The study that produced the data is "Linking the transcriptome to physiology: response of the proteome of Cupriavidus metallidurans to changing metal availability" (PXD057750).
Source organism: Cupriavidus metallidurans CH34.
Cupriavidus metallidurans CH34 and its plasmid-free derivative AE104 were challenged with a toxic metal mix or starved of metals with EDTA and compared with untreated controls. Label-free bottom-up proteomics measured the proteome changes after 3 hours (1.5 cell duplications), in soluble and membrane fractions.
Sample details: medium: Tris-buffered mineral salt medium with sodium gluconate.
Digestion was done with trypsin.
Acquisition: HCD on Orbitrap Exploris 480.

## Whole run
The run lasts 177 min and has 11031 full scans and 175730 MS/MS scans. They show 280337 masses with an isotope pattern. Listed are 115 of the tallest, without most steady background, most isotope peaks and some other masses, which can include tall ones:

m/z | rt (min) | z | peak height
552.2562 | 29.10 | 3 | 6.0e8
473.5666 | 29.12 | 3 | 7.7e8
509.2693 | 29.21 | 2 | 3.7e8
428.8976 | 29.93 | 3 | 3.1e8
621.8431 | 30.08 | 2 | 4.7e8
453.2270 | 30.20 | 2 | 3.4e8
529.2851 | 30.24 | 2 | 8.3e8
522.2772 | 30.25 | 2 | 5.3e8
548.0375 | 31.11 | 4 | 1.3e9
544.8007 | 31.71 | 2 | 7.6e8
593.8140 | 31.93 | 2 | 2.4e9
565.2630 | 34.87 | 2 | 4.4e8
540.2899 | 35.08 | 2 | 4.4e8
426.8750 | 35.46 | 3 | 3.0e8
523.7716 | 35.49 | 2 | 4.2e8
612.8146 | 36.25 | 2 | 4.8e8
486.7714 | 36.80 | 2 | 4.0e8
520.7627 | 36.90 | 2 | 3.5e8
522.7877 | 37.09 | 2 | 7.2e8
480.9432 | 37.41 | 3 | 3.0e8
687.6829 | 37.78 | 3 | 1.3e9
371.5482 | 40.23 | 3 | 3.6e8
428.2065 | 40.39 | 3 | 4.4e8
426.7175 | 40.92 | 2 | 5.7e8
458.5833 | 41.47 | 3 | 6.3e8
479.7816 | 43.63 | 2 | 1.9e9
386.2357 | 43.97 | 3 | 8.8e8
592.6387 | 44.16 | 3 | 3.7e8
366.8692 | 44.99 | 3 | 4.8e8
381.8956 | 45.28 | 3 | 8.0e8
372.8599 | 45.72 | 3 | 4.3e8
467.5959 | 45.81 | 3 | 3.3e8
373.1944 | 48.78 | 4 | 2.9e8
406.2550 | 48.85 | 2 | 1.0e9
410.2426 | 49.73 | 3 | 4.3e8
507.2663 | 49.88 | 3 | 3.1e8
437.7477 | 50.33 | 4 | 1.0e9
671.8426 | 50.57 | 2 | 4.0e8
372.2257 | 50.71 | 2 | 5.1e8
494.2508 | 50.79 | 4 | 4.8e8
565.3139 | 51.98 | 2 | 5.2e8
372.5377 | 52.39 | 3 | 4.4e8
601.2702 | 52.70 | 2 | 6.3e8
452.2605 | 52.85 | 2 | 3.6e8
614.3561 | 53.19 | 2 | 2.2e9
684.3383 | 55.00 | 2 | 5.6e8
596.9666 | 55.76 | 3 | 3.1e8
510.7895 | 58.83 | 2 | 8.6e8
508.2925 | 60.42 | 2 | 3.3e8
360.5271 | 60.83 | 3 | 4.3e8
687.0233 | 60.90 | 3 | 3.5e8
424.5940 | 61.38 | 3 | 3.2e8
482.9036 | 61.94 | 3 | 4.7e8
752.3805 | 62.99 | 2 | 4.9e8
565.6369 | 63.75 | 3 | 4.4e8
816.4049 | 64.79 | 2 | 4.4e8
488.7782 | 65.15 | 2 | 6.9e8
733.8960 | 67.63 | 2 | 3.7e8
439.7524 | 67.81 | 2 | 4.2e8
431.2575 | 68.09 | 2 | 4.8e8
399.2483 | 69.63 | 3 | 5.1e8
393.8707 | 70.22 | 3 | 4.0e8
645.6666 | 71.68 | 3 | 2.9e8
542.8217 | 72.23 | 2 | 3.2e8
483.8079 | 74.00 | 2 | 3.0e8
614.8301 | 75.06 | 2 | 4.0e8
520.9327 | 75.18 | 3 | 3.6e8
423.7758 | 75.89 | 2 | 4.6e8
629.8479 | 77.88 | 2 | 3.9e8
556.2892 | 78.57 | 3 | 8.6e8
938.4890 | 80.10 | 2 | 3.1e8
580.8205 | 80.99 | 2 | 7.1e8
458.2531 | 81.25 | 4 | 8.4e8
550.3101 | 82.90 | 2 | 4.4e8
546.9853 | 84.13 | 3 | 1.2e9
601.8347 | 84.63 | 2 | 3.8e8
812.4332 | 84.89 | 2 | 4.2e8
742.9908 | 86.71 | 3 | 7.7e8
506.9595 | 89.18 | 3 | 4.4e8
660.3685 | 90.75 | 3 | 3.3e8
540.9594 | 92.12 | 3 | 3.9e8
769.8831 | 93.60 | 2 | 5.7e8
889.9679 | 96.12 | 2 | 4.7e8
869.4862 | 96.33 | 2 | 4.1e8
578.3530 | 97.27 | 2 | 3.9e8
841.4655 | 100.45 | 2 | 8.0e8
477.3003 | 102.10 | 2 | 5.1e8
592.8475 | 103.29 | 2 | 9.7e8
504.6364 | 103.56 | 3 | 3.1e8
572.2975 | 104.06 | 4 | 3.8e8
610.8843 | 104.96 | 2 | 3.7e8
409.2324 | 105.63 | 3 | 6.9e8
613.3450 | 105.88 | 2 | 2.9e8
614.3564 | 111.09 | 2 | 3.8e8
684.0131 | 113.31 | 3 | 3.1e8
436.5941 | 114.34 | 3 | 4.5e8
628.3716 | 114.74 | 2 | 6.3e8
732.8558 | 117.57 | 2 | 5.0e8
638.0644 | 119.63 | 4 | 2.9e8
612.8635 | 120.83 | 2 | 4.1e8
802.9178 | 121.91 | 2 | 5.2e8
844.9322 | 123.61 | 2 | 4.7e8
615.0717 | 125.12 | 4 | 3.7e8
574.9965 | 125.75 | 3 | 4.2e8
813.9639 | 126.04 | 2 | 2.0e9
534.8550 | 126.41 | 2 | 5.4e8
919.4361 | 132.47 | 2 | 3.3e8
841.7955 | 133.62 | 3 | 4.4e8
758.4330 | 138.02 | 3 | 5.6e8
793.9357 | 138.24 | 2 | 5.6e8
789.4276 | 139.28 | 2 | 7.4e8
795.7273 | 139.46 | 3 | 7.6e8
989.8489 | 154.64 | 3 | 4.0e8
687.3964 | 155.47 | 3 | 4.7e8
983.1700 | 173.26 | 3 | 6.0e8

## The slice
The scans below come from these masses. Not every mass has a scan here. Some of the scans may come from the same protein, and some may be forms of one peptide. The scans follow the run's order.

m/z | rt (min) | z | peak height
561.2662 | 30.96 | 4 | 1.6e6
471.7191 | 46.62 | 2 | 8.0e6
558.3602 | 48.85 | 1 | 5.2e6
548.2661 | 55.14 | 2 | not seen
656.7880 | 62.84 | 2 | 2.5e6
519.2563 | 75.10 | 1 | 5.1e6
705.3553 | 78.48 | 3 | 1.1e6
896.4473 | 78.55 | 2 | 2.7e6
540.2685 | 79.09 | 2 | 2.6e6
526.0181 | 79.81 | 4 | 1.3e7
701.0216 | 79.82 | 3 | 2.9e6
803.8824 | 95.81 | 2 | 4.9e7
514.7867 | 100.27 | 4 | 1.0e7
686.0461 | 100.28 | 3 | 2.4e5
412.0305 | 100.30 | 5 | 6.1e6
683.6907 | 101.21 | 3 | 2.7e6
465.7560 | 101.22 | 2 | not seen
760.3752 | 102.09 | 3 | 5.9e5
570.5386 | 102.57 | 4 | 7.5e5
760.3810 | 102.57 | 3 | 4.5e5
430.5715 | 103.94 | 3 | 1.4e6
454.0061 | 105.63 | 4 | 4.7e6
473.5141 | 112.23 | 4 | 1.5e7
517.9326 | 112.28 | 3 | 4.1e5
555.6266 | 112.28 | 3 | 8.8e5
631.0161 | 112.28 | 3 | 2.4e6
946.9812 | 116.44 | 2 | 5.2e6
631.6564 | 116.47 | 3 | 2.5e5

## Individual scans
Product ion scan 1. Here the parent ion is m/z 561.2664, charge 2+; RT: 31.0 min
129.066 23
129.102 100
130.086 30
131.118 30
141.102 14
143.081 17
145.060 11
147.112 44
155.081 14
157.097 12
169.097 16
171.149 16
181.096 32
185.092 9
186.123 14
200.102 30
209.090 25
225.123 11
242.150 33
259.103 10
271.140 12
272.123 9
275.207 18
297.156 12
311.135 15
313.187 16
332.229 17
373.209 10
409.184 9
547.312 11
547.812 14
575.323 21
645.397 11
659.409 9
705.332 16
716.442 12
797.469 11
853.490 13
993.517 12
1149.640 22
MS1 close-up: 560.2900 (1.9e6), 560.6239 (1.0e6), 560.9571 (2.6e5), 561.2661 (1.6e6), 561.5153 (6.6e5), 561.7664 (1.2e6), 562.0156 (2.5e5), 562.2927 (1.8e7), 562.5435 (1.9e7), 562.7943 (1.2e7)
Marked peaks: none made
Likeliest peptide: unknown

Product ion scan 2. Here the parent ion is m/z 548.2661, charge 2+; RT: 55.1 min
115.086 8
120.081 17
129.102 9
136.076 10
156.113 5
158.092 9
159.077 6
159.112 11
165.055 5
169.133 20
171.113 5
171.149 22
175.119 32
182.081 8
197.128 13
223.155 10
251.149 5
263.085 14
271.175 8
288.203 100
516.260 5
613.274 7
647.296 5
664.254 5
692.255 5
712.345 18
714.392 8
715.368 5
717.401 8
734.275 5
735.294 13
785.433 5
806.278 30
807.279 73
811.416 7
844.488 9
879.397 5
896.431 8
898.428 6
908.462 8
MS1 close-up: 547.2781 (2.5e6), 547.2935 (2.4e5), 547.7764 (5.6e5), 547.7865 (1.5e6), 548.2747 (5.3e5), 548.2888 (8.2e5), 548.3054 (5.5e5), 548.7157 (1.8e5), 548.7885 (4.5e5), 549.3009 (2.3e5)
Marked peaks: y_1+ +R at 175.119, y_1-NH3+ at 158.092, y_7-CH4SO+ at 717.401, a_2+ at 159.077, imm. F at 120.081
Likeliest peptide: DAQGLFAM(ox)AR (0.60)
Protein: Metallo-beta-lactamase putative exported protein (Rmet_5335, Q1LCD2), if the peptide is right

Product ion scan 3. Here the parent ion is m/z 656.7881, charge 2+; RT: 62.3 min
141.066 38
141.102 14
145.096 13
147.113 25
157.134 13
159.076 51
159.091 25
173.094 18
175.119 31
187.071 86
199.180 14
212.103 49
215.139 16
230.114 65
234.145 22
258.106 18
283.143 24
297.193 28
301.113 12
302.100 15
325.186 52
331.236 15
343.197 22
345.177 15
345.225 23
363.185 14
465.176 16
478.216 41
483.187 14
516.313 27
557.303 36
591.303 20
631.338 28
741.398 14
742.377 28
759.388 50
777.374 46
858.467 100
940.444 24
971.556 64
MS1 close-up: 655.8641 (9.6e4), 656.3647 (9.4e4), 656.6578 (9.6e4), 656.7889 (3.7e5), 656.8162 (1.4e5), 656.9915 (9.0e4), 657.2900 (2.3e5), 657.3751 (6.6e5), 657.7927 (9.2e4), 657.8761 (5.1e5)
Marked peaks: y_1+ +K at 147.113, y_2+ +S at 234.145, y_3+ +E at 363.185, y_4+ +D at 478.216, y_5+ +L at 591.303, y_6+ +W at 777.374, y_7+ +Y at 940.444, b_2+ +AD at 187.071, b_3+ +A at 258.106, y_3-H2O+ at 345.177, a_2+ at 159.076, a_3+ at 230.114, int DAD at 302.100, int DYW at 465.176, imm. W at 159.091
Likeliest peptide: ADADYWLDESK (0.99)
Protein: Metallo-beta-lactamase putative exported protein (Rmet_5335, Q1LCD2)

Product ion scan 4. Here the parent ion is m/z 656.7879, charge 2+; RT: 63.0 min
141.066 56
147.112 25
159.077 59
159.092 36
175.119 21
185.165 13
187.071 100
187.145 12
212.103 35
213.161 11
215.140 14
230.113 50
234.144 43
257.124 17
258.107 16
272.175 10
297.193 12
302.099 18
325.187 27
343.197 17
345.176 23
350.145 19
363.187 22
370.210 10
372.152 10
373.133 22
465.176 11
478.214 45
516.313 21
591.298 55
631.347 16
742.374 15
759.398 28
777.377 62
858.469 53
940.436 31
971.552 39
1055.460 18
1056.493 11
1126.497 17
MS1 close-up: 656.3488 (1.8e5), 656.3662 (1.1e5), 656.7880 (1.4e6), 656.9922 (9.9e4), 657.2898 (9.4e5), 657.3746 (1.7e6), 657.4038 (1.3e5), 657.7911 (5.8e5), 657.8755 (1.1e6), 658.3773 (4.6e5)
The same precursor as scan 3. The peaks in common include that scan's b_3+, y_1+, y_2+, y_3+, y_4+, y_5+, y_6+ and y_7+.
Marked peaks: y_1+ +K at 147.112, y_2+ +S at 234.144, y_3+ +E at 363.187, y_4+ +D at 478.214, y_5+ +L at 591.298, y_6+ +W at 777.377, y_7+ +Y at 940.436, y_8+ +D at 1055.460, y_9+ +A at 1126.497, b_2+ +AD at 187.071, b_3+ +A at 258.107, b_4+ +D at 373.133, y_3-H2O+ at 345.176, a_2+ at 159.077, a_3+ at 230.113, int DAD at 302.099, int DYW at 465.176, imm. W at 159.092
Likeliest peptide: ADADYWLDESK (0.99)
Protein: Metallo-beta-lactamase putative exported protein (Rmet_5335, Q1LCD2)

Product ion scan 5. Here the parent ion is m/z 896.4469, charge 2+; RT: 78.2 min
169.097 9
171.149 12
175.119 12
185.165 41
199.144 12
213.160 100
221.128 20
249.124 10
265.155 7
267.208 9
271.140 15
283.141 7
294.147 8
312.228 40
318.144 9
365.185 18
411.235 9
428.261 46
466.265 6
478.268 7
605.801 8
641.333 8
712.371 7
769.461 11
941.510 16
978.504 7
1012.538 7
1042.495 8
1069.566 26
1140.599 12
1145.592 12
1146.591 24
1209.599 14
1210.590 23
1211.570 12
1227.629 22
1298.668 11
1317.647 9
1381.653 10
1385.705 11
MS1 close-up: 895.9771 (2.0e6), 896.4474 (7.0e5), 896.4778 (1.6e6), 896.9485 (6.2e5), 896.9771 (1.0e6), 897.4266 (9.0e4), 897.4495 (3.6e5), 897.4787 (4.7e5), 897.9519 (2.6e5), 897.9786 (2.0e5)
Marked peaks: y_1+ +R at 175.119, y_4+ +PGV at 428.261, y_7+ +ELV at 769.461, y_9+ +GD at 941.510, y_10+ +A at 1012.538, y_11+ +G at 1069.566, y_12+ +A at 1140.599, y_13+ +S at 1227.629, y_14+ +A at 1298.668, y_15+ +S at 1385.705, b_2+ +TF at 249.124, y_4-NH3+ at 411.235, y_13-NH3++ at 605.801, y_14-NH3++ at 641.333, b_3-H2O+ at 318.144, a_2+ at 221.128
Likeliest peptide: TFSASASAGAGDELVPGVR (0.99)
Protein: Metallo-beta-lactamase putative exported protein (Rmet_5335, Q1LCD2)
Looks chimeric with: VLVVGNPANTNAYIAM(ox)K, charge 2, m/z 895.98; its peaks: b_2+ at 213.160, y_2+ at 294.147, b_3+ at 312.228, y_3+ at 365.185, y_4+ at 478.268, y_6+ at 712.371, y_11+ at 1209.599

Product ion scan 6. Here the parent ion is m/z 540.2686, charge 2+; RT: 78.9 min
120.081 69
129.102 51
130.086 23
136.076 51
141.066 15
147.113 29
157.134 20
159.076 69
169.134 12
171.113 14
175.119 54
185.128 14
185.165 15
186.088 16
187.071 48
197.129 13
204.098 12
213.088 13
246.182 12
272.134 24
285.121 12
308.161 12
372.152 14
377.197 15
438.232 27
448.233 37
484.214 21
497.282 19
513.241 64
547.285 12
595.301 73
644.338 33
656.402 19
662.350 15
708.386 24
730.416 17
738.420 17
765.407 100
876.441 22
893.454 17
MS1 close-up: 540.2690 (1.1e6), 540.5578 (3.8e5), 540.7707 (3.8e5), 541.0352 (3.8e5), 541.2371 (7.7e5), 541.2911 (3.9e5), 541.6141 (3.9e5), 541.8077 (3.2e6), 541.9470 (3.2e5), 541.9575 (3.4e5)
Marked peaks: y_1+ +R at 175.119, y_3+ +MA at 377.197, y_4+ +A at 448.233, y_5+ +F at 595.301, y_6+ +L at 708.386, y_7+ +G at 765.407, b_2+ +DA at 187.071, b_4+ +QG at 372.152, y_8-NH3+ at 876.441, a_2+ at 159.076, int GL at 171.113, int QG at 186.088, imm. F at 120.081
Likeliest peptide: DAQGLFAMAR (0.99)
Protein: Metallo-beta-lactamase putative exported protein (Rmet_5335, Q1LCD2)

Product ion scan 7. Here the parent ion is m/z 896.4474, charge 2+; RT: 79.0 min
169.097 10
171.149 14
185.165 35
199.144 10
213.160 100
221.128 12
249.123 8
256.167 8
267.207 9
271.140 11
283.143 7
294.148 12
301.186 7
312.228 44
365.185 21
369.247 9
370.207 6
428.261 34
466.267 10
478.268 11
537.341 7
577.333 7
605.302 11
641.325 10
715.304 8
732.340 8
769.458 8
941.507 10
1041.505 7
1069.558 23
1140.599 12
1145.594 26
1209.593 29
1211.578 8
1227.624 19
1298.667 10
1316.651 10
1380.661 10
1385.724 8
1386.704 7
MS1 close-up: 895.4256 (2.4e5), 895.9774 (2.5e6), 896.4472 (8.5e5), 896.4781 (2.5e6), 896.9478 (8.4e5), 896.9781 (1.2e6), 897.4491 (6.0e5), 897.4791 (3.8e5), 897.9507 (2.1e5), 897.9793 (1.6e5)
The same precursor as scan 5. Shared peaks include scan 5's b_2+, y_4+, y_7+, y_9+, y_11+, y_12+, y_13+ and y_14+.
Marked peaks: y_4+ at 428.261, y_7+ +ELV at 769.458, y_9+ +GD at 941.507, y_11+ +GA at 1069.558, y_12+ +A at 1140.599, y_13+ +S at 1227.624, y_14+ +A at 1298.667, b_2+ +TF at 249.123, y_14-NH3++ at 641.325, a_2+ at 221.128
Likeliest peptide: TFSASASAGAGDELVPGVR (0.99)
Protein: Metallo-beta-lactamase putative exported protein (Rmet_5335, Q1LCD2)
Looks chimeric with: VLVVGNPANTNAYIAM(ox)K, charge 2, m/z 895.98; its peaks: b_2+ at 213.160, y_2+ at 294.148, b_3+ at 312.228, y_3+ at 365.185, y_4+ at 478.268, y_9+ at 1041.505, y_11+ at 1209.593, y_13+ at 1380.661

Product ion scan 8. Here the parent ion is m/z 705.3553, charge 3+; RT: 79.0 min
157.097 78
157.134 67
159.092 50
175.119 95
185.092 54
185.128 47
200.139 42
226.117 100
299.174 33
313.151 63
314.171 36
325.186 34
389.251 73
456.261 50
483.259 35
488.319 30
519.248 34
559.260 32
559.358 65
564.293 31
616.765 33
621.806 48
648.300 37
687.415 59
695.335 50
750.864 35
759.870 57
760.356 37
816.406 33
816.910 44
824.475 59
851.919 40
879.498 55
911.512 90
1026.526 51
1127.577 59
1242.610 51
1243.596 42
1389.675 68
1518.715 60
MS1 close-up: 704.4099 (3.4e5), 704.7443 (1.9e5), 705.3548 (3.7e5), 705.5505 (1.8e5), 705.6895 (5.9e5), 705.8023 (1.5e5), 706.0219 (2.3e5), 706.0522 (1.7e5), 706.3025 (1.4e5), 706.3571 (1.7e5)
Marked peaks: y_1+ +R at 175.119, y_3+ +IT at 389.251, y_4+ +V at 488.319, y_5+ +A at 559.358, y_6+ +Q at 687.415, y_7+ +H at 824.475, y_8+ +S at 911.512, y_8++ at 456.261, y_9+ +D at 1026.526, y_10+ +T at 1127.577, y_10++ at 564.293, y_11+ +D at 1242.610, y_11++ at 621.806, y_12+ +F at 1389.675, y_12++ at 695.335, y_13+ +E at 1518.715, y_13++ at 759.870, y_14++ +I at 816.406, y_15++ +A at 851.919, b_2+ +SP at 185.092, b_3+ +Q at 313.151, b_5+ +VA at 483.259, y_13-H2O++ at 750.864, a_2+ at 157.097, int AI-CO at 157.134, int AI at 185.128, int PQ at 226.117, int QVA at 299.174, int AIE at 314.171, int PQV at 325.186, y_14++ isotope at 816.910
Likeliest peptide: SPQVAIEFDTDSHQAVITR (0.99)
Protein: Metallo-beta-lactamase putative exported protein (Rmet_5335, Q1LCD2)

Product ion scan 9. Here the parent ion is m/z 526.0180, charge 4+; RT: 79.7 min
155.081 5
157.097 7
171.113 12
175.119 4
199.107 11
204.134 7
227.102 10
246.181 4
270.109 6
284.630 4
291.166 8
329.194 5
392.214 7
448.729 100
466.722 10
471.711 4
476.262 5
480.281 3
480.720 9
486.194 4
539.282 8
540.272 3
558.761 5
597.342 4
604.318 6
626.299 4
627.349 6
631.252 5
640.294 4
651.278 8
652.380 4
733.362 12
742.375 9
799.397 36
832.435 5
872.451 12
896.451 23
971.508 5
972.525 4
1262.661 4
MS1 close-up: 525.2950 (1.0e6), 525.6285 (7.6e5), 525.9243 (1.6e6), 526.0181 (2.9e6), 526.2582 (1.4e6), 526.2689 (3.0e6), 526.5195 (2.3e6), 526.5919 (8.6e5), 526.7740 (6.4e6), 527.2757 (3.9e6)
Marked peaks: y_2+ +GK at 204.134, y_3+ +S at 291.166, y_4+ +T at 392.214, y_5+ +F at 539.282, y_8+ +GYL at 872.451, y_12+ at 1262.661, b_2+ +AV at 171.113, y_14-NH3++ at 742.375
Likeliest peptide: AVPEFGHTPGHVGYLFTSGK (0.90)
Protein: Metallo-beta-lactamase putative exported protein (Rmet_5335, Q1LCD2)
Looks chimeric with: MDQQQLVEQFGPR, charge 3, m/z 525.92; its peaks: y_1+ at 175.119, y_3+ at 329.194, y_4+ at 476.262, y_5+ at 604.318, b_5+ at 631.252, y_6+ at 733.362, y_7+ at 832.435

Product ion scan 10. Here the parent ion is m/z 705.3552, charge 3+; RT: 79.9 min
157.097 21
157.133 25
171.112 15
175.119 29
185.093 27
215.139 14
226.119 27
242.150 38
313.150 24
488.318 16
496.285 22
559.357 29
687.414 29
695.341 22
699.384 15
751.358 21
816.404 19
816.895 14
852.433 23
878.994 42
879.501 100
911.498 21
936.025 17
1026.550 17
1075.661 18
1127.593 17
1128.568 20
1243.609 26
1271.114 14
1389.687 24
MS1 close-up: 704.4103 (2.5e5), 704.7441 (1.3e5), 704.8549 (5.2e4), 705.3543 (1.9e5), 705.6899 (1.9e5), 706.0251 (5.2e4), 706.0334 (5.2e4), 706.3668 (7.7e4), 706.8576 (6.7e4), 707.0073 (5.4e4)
Same precursor as scan 8. The peaks in common include that scan's y_1+, y_4+, y_5+, y_6+, y_8+, y_12+, y_12++ and y_14++.
Marked peaks: y_1+ +R at 175.119, y_4+ +VIT at 488.318, y_5+ +A at 559.357, y_6+ +Q at 687.414, y_8+ +SH at 911.498, y_12+ at 1389.687, y_12++ at 695.341, y_14++ +IE at 816.404, b_2+ +SP at 185.093, b_3+ +Q at 313.150, y_13-NH3++ at 751.358, a_2+ at 157.097, int VA at 171.112, int IT at 215.139, int PQ at 226.119
Likeliest peptide: SPQVAIEFDTDSHQAVITR (0.99)
Protein: Metallo-beta-lactamase putative exported protein (Rmet_5335, Q1LCD2)

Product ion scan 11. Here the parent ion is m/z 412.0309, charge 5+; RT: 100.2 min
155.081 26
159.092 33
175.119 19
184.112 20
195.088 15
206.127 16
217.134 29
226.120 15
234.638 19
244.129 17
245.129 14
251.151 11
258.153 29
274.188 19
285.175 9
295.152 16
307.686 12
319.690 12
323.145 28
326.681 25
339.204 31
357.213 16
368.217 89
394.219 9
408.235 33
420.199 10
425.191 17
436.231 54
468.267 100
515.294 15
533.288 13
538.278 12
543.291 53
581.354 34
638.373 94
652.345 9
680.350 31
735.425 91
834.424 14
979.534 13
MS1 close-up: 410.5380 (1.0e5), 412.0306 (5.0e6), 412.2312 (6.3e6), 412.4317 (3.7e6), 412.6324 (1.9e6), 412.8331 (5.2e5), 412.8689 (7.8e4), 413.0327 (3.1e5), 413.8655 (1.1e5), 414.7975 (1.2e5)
Marked peaks: y_1+ +R at 175.119, y_2+ +V at 274.188, y_3++ +H at 206.127, y_4+ +G at 468.267, y_4++ at 234.638, y_5+ +I at 581.354, y_6+ +G at 638.373, y_6++ at 319.690, y_7+ +P at 735.425, y_7++ at 368.217, b_2+ +DK at 244.129, b_3+ +L at 357.213, b_4+ +W at 543.291, y_3-NH3+ at 394.219, b_2-H2O+ at 226.120, b_3-H2O+ at 339.204, b_12-H2O++ at 652.345, a_4+ at 515.294, int PG at 155.081, int GH at 195.088, int PF-CO at 217.134, int PF at 245.129, int HL at 251.151, int GGAH at 323.145, imm. W at 159.092
Likeliest peptide: DKLWVGGAHLPFPGIGHVR (0.99)
Protein: Metallo-beta-lactamase putative exported protein (Rmet_5335, Q1LCD2)

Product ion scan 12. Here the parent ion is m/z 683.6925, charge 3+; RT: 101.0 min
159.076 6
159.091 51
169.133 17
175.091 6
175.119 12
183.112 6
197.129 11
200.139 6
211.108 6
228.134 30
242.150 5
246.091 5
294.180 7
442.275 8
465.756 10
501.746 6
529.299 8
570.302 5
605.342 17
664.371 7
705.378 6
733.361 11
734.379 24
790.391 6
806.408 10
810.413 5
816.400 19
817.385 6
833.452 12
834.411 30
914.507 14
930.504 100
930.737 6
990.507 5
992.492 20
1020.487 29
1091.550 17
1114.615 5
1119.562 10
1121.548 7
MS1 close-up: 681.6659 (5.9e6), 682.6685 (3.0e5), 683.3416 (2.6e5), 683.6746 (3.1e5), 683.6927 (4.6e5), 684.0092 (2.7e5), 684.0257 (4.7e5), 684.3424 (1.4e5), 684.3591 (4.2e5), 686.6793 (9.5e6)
Marked peaks: y_1+ +R at 175.119, y_4+ +GPI at 442.275, y_5+ +Y at 605.342, y_6+ +E at 734.379, y_7+ +V at 833.452, y_8+ +P at 930.504, y_8++ at 465.756, b_5+ at 570.302, b_6+ +Y at 733.361, b_7+ +T at 834.411, b_8+ +W at 1020.487, b_9+ +V at 1119.562, b_7-H2O+ at 816.400, b_7-NH3+ at 817.385, b_8-H2O++ at 501.746, a_8+ at 992.492, int VP-CO at 169.133, int VP at 197.129, int QV-CO at 200.139, int QV at 228.134, imm. W at 159.091
Likeliest peptide: REQVGYTWVPVEYGPIR (0.99)
Protein: Metallo-beta-lactamase putative exported protein (Rmet_5335, Q1LCD2)

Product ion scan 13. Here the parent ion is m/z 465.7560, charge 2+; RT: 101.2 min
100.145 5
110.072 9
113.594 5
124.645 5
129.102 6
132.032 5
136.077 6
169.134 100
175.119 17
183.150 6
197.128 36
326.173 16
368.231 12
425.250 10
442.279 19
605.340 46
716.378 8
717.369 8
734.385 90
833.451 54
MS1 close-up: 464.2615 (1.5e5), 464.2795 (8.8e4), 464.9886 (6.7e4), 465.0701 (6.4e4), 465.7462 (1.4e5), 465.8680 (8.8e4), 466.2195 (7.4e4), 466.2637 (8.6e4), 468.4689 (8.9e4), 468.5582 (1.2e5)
Against scan 12, the neutral mass is about 1118.56 Da lighter. The peaks in common include that scan's y_1+, y_4+, y_5+, y_6+ and y_7+.
Marked peaks: y_1+ +R at 175.119, y_4+ +GPI at 442.279, y_5+ +Y at 605.340, y_6+ +E at 734.385, y_7+ +V at 833.451, b_2+ +PV at 197.128, b_3+ +E at 326.173, y_3-NH3+ at 368.231, y_4-NH3+ at 425.250, y_6-H2O+ at 716.378, a_2+ at 169.134, imm. Y at 136.077
Likeliest peptide: PVEYGPIR (0.99)
Protein: Metallo-beta-lactamase putative exported protein (Rmet_5335, Q1LCD2)

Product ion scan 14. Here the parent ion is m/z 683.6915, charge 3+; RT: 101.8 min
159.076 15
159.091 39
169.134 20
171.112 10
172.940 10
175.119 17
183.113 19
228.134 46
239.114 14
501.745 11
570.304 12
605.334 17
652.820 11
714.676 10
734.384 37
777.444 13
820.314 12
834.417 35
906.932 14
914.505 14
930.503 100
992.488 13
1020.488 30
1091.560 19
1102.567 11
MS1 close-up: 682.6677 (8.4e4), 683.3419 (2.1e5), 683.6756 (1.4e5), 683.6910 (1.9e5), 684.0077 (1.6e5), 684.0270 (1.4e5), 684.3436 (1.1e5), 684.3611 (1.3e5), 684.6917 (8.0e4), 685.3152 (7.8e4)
Same precursor as scan 12. Shared peaks include that scan's b_5+, b_7+, b_8+, y_1+, y_5+, y_6+ and y_8+.
Marked peaks: y_1+ +R at 175.119, y_5+ at 605.334, y_6+ +E at 734.384, y_8+ +PV at 930.503, b_5+ at 570.304, b_7+ +YT at 834.417, b_8+ +W at 1020.488, b_8-H2O++ at 501.745, int QV at 228.134, imm. W at 159.091
Likeliest peptide: REQVGYTWVPVEYGPIR (0.90)
Protein: Metallo-beta-lactamase putative exported protein (Rmet_5335, Q1LCD2)

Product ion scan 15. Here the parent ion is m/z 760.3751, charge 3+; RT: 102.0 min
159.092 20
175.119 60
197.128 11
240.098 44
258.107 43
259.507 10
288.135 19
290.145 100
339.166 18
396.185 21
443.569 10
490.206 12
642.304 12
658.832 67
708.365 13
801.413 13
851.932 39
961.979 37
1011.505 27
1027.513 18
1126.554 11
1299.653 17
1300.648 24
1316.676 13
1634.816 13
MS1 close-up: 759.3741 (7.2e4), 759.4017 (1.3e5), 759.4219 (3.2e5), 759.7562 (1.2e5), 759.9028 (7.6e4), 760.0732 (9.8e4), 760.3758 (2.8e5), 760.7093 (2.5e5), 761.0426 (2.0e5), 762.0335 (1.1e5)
Marked peaks: y_1+ +R at 175.119, y_2+ +D at 290.145, y_11+ at 1316.676, y_11++ at 658.832, y_12++ +V at 708.365, y_13++ +W at 801.413, y_14++ +T at 851.932, y_16++ +GY at 961.979, y_17++ +V at 1011.505, b_2+ +EQ at 258.107, y_11-NH3+ at 1299.653, b_2-H2O+ at 240.098, b_3-H2O+ at 339.166, b_4-H2O+ at 396.185, int VP at 197.128, int TW at 288.135, imm. W at 159.092, y_11-NH3+ isotope at 1300.648
Likeliest peptide: EQVGYTWVPVEYGPIRN(deam)DR (0.90)
Protein: Metallo-beta-lactamase putative exported protein (Rmet_5335, Q1LCD2)

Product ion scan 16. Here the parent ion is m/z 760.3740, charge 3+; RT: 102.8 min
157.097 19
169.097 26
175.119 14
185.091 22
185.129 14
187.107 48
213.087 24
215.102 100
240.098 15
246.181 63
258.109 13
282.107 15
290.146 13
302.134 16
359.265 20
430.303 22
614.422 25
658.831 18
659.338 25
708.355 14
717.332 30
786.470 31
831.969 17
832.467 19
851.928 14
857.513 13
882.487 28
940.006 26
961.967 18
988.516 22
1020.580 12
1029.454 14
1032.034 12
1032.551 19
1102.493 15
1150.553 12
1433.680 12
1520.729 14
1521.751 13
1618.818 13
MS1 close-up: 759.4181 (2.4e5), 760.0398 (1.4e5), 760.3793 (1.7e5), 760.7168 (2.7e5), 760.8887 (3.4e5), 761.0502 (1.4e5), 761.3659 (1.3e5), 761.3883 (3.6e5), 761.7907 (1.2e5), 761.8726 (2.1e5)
The same precursor as scan 15. Shared peaks include scan 15's b_2+, y_1+, y_2+, y_11++, y_12++, y_14++ and y_16++.
Marked peaks: y_1+ +R at 175.119, y_2+ +D at 290.146, y_11++ at 658.831, y_12++ +V at 708.355, y_14++ +TW at 851.928, y_16++ +GY at 961.967, b_2+ +EQ at 258.109, b_2-H2O+ at 240.098, b_12-H2O+ at 1433.680, y_11++ isotope at 659.338
Likeliest peptide: EQVGYTWVPVEYGPIRN(deam)DR (0.90)
Protein: Metallo-beta-lactamase putative exported protein (Rmet_5335, Q1LCD2)

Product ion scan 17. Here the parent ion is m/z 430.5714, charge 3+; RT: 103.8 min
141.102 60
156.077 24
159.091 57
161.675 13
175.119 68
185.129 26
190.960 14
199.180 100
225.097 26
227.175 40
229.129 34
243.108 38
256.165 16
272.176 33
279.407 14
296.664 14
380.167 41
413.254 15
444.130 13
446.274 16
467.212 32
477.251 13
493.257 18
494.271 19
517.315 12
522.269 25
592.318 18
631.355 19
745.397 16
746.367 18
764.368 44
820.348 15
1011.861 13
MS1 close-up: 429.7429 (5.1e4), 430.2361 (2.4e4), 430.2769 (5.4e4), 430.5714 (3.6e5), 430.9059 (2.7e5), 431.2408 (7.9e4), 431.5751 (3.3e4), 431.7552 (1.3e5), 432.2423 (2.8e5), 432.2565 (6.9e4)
Marked peaks: y_1+ +H at 156.077, y_2+ +S at 243.108, y_3+ +H at 380.167, y_5+ +VI at 592.318, y_5++ at 296.664, y_7+ +GD at 764.368, b_2+ +LL at 227.175, y_2-H2O+ at 225.097, a_2+ at 199.180, int LLW at 413.254, imm. W at 159.091
Likeliest peptide: LLLWGDVIHSH (0.99)
Protein: Metallo-beta-lactamase putative exported protein (Rmet_5335, Q1LCD2)

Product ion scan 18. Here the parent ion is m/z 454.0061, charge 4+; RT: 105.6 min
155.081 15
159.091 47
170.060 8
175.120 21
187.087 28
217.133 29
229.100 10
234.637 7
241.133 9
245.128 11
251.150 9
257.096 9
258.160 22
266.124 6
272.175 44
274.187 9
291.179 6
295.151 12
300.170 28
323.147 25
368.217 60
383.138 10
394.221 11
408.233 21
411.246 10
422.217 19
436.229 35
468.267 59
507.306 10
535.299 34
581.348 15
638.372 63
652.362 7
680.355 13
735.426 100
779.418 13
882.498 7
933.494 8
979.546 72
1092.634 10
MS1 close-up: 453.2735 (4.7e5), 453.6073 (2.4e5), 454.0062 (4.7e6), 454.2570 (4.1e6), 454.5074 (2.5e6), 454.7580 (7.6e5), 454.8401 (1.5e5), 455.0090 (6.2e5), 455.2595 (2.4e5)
Relative to scan 11, this peptide measures about 243.12 Da lighter. The peaks in common include scan 11's y_1+, y_2+, y_4+, y_4++, y_5+, y_6+, y_7+ and y_7++. Moved by the same mass: scan 11's b_4+ to 300.170 (b_2+ here).
Marked peaks: y_1+ +R at 175.120, y_2+ +V at 274.187, y_3+ +H at 411.246, y_4+ +G at 468.267, y_4++ at 234.637, y_5+ +I at 581.348, y_5++ at 291.179, y_6+ +G at 638.372, y_7+ +P at 735.426, y_7++ at 368.217, y_8+ +F at 882.498, y_9+ +P at 979.546, y_10+ +L at 1092.634, b_2+ +LW at 300.170, y_3-NH3+ at 394.221, a_2+ at 272.175, int PG at 155.081, int PF-CO at 217.133, int PF at 245.128, int HL at 251.150, int GAH at 266.124, int GGAH at 323.147, imm. W at 159.091
Likeliest peptide: LWVGGAHLPFPGIGHVR (0.99)
Protein: Metallo-beta-lactamase putative exported protein (Rmet_5335, Q1LCD2)

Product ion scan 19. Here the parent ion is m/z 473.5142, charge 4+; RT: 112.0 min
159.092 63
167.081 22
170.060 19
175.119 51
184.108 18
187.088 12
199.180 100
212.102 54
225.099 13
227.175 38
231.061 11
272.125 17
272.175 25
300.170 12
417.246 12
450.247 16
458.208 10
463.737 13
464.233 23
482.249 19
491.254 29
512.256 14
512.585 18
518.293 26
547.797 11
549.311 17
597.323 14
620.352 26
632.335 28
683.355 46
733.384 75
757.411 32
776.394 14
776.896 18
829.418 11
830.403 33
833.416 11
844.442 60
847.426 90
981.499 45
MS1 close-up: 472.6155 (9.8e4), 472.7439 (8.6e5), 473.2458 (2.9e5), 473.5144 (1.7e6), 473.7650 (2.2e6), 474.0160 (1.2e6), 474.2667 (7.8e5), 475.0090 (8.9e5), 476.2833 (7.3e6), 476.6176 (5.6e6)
Compared with scan 17, the neutral mass is about 601.34 Da heavier. The peaks in common include scan 17's b_2+. Shifted by that mass: that scan's y_1+ to 757.411 (y_6+ here), y_2+ to 844.442 (y_7+ here), y_3+ to 981.499 (y_8+ here).
Marked peaks: y_1+ +R at 175.119, y_3+ +QF at 450.247, y_4+ +V at 549.311, y_5+ +A at 620.352, y_6+ +H at 757.411, y_7+ +S at 844.442, y_8+ +H at 981.499, y_8++ at 491.254, y_9++ +I at 547.797, y_12++ +GDV at 683.355, y_13++ +W at 776.394, b_2+ +LL at 227.175, y_8-H2O++ at 482.249, a_2+ at 199.180, int HS at 225.099, int GDV at 272.125, int LW-CO at 272.175, int LW at 300.170, imm. W at 159.092, y_13++ isotope at 776.896
Likeliest peptide: LLLWGDVIHSHAVQFR (0.99)
Protein: Metallo-beta-lactamase putative exported protein (Rmet_5335, Q1LCD2)

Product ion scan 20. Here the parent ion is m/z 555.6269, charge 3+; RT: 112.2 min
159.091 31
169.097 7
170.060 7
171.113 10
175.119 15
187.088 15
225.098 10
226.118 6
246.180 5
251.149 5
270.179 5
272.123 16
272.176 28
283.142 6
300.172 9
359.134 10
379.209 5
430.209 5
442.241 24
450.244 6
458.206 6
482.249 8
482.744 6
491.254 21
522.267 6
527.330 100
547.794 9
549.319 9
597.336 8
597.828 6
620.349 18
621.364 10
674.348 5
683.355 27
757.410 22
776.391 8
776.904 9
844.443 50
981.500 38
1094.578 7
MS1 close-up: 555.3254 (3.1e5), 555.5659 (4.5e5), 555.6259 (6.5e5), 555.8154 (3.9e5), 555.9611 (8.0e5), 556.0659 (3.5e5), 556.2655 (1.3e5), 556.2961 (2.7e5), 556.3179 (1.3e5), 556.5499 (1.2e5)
Relative to scan 19, this peptide measures about 226.17 Da lighter. The peaks in common include scan 19's y_5+, y_6+, y_7+, y_8+, y_8++, y_9++, y_12++ and y_13++.
Marked peaks: y_1+ +R at 175.119, y_3+ +QF at 450.244, y_4+ +V at 549.319, y_5+ +A at 620.349, y_6+ +H at 757.410, y_6++ at 379.209, y_7+ +S at 844.443, y_8+ +H at 981.500, y_8++ at 491.254, y_9+ +I at 1094.578, y_9++ at 547.794, y_10++ +V at 597.336, y_12++ +GD at 683.355, y_13++ +W at 776.391, b_2+ +LW at 300.172, y_8-H2O++ at 482.249, y_8-NH3++ at 482.744, y_12-H2O++ at 674.348, a_2+ at 272.176, int AV at 171.113, int HS at 225.098, int IH at 251.149, int GDV at 272.123, int WGD at 359.134, int WGDV at 458.206, imm. W at 159.091
Likeliest peptide: LWGDVIHSHAVQFR (0.99)
Protein: Metallo-beta-lactamase putative exported protein (Rmet_5335, Q1LCD2)

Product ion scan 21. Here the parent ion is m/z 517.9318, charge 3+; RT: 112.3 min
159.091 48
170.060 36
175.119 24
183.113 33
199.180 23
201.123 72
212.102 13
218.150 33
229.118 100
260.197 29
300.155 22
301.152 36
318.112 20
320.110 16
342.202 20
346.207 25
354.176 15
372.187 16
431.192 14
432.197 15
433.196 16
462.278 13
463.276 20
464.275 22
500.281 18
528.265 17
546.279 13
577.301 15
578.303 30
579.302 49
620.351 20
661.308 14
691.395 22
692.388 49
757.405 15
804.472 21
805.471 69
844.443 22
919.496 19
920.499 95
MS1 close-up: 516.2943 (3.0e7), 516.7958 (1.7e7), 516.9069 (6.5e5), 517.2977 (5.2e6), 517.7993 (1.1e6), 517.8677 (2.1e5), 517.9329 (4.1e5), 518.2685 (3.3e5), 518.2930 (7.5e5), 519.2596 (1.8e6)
Relative to scan 20, the neutral mass is about 113.09 Da lighter. The two peak together, so the shorter may have broken off the longer in the ion source. Recurring here: that scan's y_1+, y_5+, y_6+ and y_7+.
Marked peaks: y_1+ +R at 175.119, y_5+ at 620.351, y_6+ +H at 757.405, y_7+ +S at 844.443, imm. W at 159.091
Likeliest peptide: WGDVIHSHAVQFR (0.75)
Protein: Metallo-beta-lactamase putative exported protein (Rmet_5335, Q1LCD2), if the peptide is right

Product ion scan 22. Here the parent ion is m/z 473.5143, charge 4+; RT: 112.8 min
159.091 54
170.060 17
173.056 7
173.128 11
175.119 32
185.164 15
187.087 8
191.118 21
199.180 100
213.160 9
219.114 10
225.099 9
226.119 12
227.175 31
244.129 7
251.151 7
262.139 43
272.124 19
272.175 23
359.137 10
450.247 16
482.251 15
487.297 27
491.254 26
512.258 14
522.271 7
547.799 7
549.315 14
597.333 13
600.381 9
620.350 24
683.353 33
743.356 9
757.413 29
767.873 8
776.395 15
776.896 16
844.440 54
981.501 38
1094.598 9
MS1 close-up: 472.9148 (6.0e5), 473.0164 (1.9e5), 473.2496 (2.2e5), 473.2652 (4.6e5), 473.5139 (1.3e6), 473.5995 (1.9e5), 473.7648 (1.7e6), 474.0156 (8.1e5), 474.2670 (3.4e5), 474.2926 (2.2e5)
Same precursor as scan 19. The peaks in common include scan 19's y_5+, y_6+, y_7+, y_8+, y_8++, y_9++, y_12++ and y_13++.
Marked peaks: y_1+ +R at 175.119, y_3+ +QF at 450.247, y_4+ +V at 549.315, y_5+ +A at 620.350, y_6+ +H at 757.413, y_7+ +S at 844.440, y_8+ +H at 981.501, y_8++ at 491.254, y_9+ +I at 1094.598, y_9++ at 547.799, y_10++ +V at 597.333, y_12++ +GD at 683.353, y_13++ +W at 776.395, b_2+ +LL at 227.175, y_8-H2O++ at 482.251, y_13-NH3++ at 767.873, a_2+ at 199.180, int GD at 173.056, int VI-CO at 185.164, int VI at 213.160, int HS at 225.099, int IH at 251.151, int GDV at 272.124, int WGD at 359.137, imm. W at 159.091, y_13++ isotope at 776.896
Likeliest peptide: LLLWGDVIHSHAVQFR (0.99)
Protein: Metallo-beta-lactamase putative exported protein (Rmet_5335, Q1LCD2)

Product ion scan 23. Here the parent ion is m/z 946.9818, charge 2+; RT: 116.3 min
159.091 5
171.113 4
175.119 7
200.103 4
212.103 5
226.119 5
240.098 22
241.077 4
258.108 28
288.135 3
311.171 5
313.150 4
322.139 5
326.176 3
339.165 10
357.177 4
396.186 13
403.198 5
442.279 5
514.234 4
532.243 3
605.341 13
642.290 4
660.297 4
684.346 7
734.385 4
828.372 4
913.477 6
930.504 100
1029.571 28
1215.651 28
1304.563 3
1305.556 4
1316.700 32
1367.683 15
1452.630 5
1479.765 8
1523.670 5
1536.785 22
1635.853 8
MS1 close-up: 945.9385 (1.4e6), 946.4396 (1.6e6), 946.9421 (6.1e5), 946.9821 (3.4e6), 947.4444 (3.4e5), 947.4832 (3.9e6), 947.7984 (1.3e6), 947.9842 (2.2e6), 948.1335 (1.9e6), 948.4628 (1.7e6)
Compared with scan 14, the neutral mass is about 156.10 Da lighter. The peaks in common include that scan's y_1+, y_5+, y_6+ and y_8+.
Marked peaks: y_1+ +R at 175.119, y_4+ +GPI at 442.279, y_5+ +Y at 605.341, y_6+ +E at 734.385, y_8+ +PV at 930.504, y_9+ +V at 1029.571, y_10+ +W at 1215.651, y_11+ +T at 1316.700, y_12+ +Y at 1479.765, y_13+ +G at 1536.785, y_14+ +V at 1635.853, b_2+ +EQ at 258.108, b_3+ +V at 357.177, y_8-NH3+ at 913.477, b_2-H2O+ at 240.098, b_3-H2O+ at 339.165, b_4-H2O+ at 396.186, b_6-H2O+ at 660.297, int TW at 288.135, int GYT at 322.139, imm. W at 159.091
Likeliest peptide: EQVGYTWVPVEYGPIR (0.99)
Protein: Metallo-beta-lactamase putative exported protein (Rmet_5335, Q1LCD2)

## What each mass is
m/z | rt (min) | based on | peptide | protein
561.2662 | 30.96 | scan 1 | unknown | -
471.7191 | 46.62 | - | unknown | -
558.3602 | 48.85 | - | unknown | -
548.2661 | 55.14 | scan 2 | DAQGLFAM(ox)AR (uncertain) | Metallo-beta-lactamase putative exported protein (Q1LCD2), if the peptide is right
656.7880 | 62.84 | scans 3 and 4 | ADADYWLDESK | Metallo-beta-lactamase putative exported protein (Q1LCD2)
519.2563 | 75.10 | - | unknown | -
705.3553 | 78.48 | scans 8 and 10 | SPQVAIEFDTDSHQAVITR | Metallo-beta-lactamase putative exported protein (Q1LCD2)
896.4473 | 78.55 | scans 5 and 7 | TFSASASAGAGDELVPGVR | Metallo-beta-lactamase putative exported protein (Q1LCD2)
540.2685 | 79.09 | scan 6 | DAQGLFAMAR | Metallo-beta-lactamase putative exported protein (Q1LCD2)
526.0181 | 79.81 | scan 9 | AVPEFGHTPGHVGYLFTSGK | Metallo-beta-lactamase putative exported protein (Q1LCD2)
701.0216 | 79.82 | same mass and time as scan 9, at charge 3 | AVPEFGHTPGHVGYLFTSGK | Metallo-beta-lactamase putative exported protein (Q1LCD2)
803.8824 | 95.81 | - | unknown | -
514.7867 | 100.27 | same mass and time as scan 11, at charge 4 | DKLWVGGAHLPFPGIGHVR | Metallo-beta-lactamase putative exported protein (Q1LCD2)
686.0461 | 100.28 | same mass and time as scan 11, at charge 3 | DKLWVGGAHLPFPGIGHVR | Metallo-beta-lactamase putative exported protein (Q1LCD2)
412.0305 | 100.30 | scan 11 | DKLWVGGAHLPFPGIGHVR | Metallo-beta-lactamase putative exported protein (Q1LCD2)
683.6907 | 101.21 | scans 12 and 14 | REQVGYTWVPVEYGPIR | Metallo-beta-lactamase putative exported protein (Q1LCD2)
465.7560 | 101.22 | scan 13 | PVEYGPIR | Metallo-beta-lactamase putative exported protein (Q1LCD2)
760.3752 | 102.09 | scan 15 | EQVGYTWVPVEYGPIRN(deam)DR | Metallo-beta-lactamase putative exported protein (Q1LCD2)
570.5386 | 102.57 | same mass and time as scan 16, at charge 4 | EQVGYTWVPVEYGPIRN(deam)DR | Metallo-beta-lactamase putative exported protein (Q1LCD2)
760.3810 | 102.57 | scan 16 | EQVGYTWVPVEYGPIRN(deam)DR | Metallo-beta-lactamase putative exported protein (Q1LCD2)
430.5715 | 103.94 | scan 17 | LLLWGDVIHSH | Metallo-beta-lactamase putative exported protein (Q1LCD2)
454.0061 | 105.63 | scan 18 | LWVGGAHLPFPGIGHVR | Metallo-beta-lactamase putative exported protein (Q1LCD2)
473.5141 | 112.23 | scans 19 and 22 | LLLWGDVIHSHAVQFR | Metallo-beta-lactamase putative exported protein (Q1LCD2)
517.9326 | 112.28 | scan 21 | WGDVIHSHAVQFR (uncertain) | Metallo-beta-lactamase putative exported protein (Q1LCD2), if the peptide is right
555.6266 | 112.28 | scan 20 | LWGDVIHSHAVQFR | Metallo-beta-lactamase putative exported protein (Q1LCD2)
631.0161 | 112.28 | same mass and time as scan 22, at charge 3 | LLLWGDVIHSHAVQFR | Metallo-beta-lactamase putative exported protein (Q1LCD2)
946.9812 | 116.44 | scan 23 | EQVGYTWVPVEYGPIR | Metallo-beta-lactamase putative exported protein (Q1LCD2)
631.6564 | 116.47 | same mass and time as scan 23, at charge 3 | EQVGYTWVPVEYGPIR | Metallo-beta-lactamase putative exported protein (Q1LCD2)

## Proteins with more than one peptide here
- Scans 3, 4, 5, 6, 7, 8, 9, 10, 11, 12, 13, 14, 15, 16, 17, 18, 19, 20, 22 and 23: 14 peptides of Metallo-beta-lactamase putative exported protein (Rmet_5335, Q1LCD2). These scans cover residues 188-198, 205-214, 228-266, 269-303 and 313-351 of its 351 residues. Scans 2 and 21 may belong here too.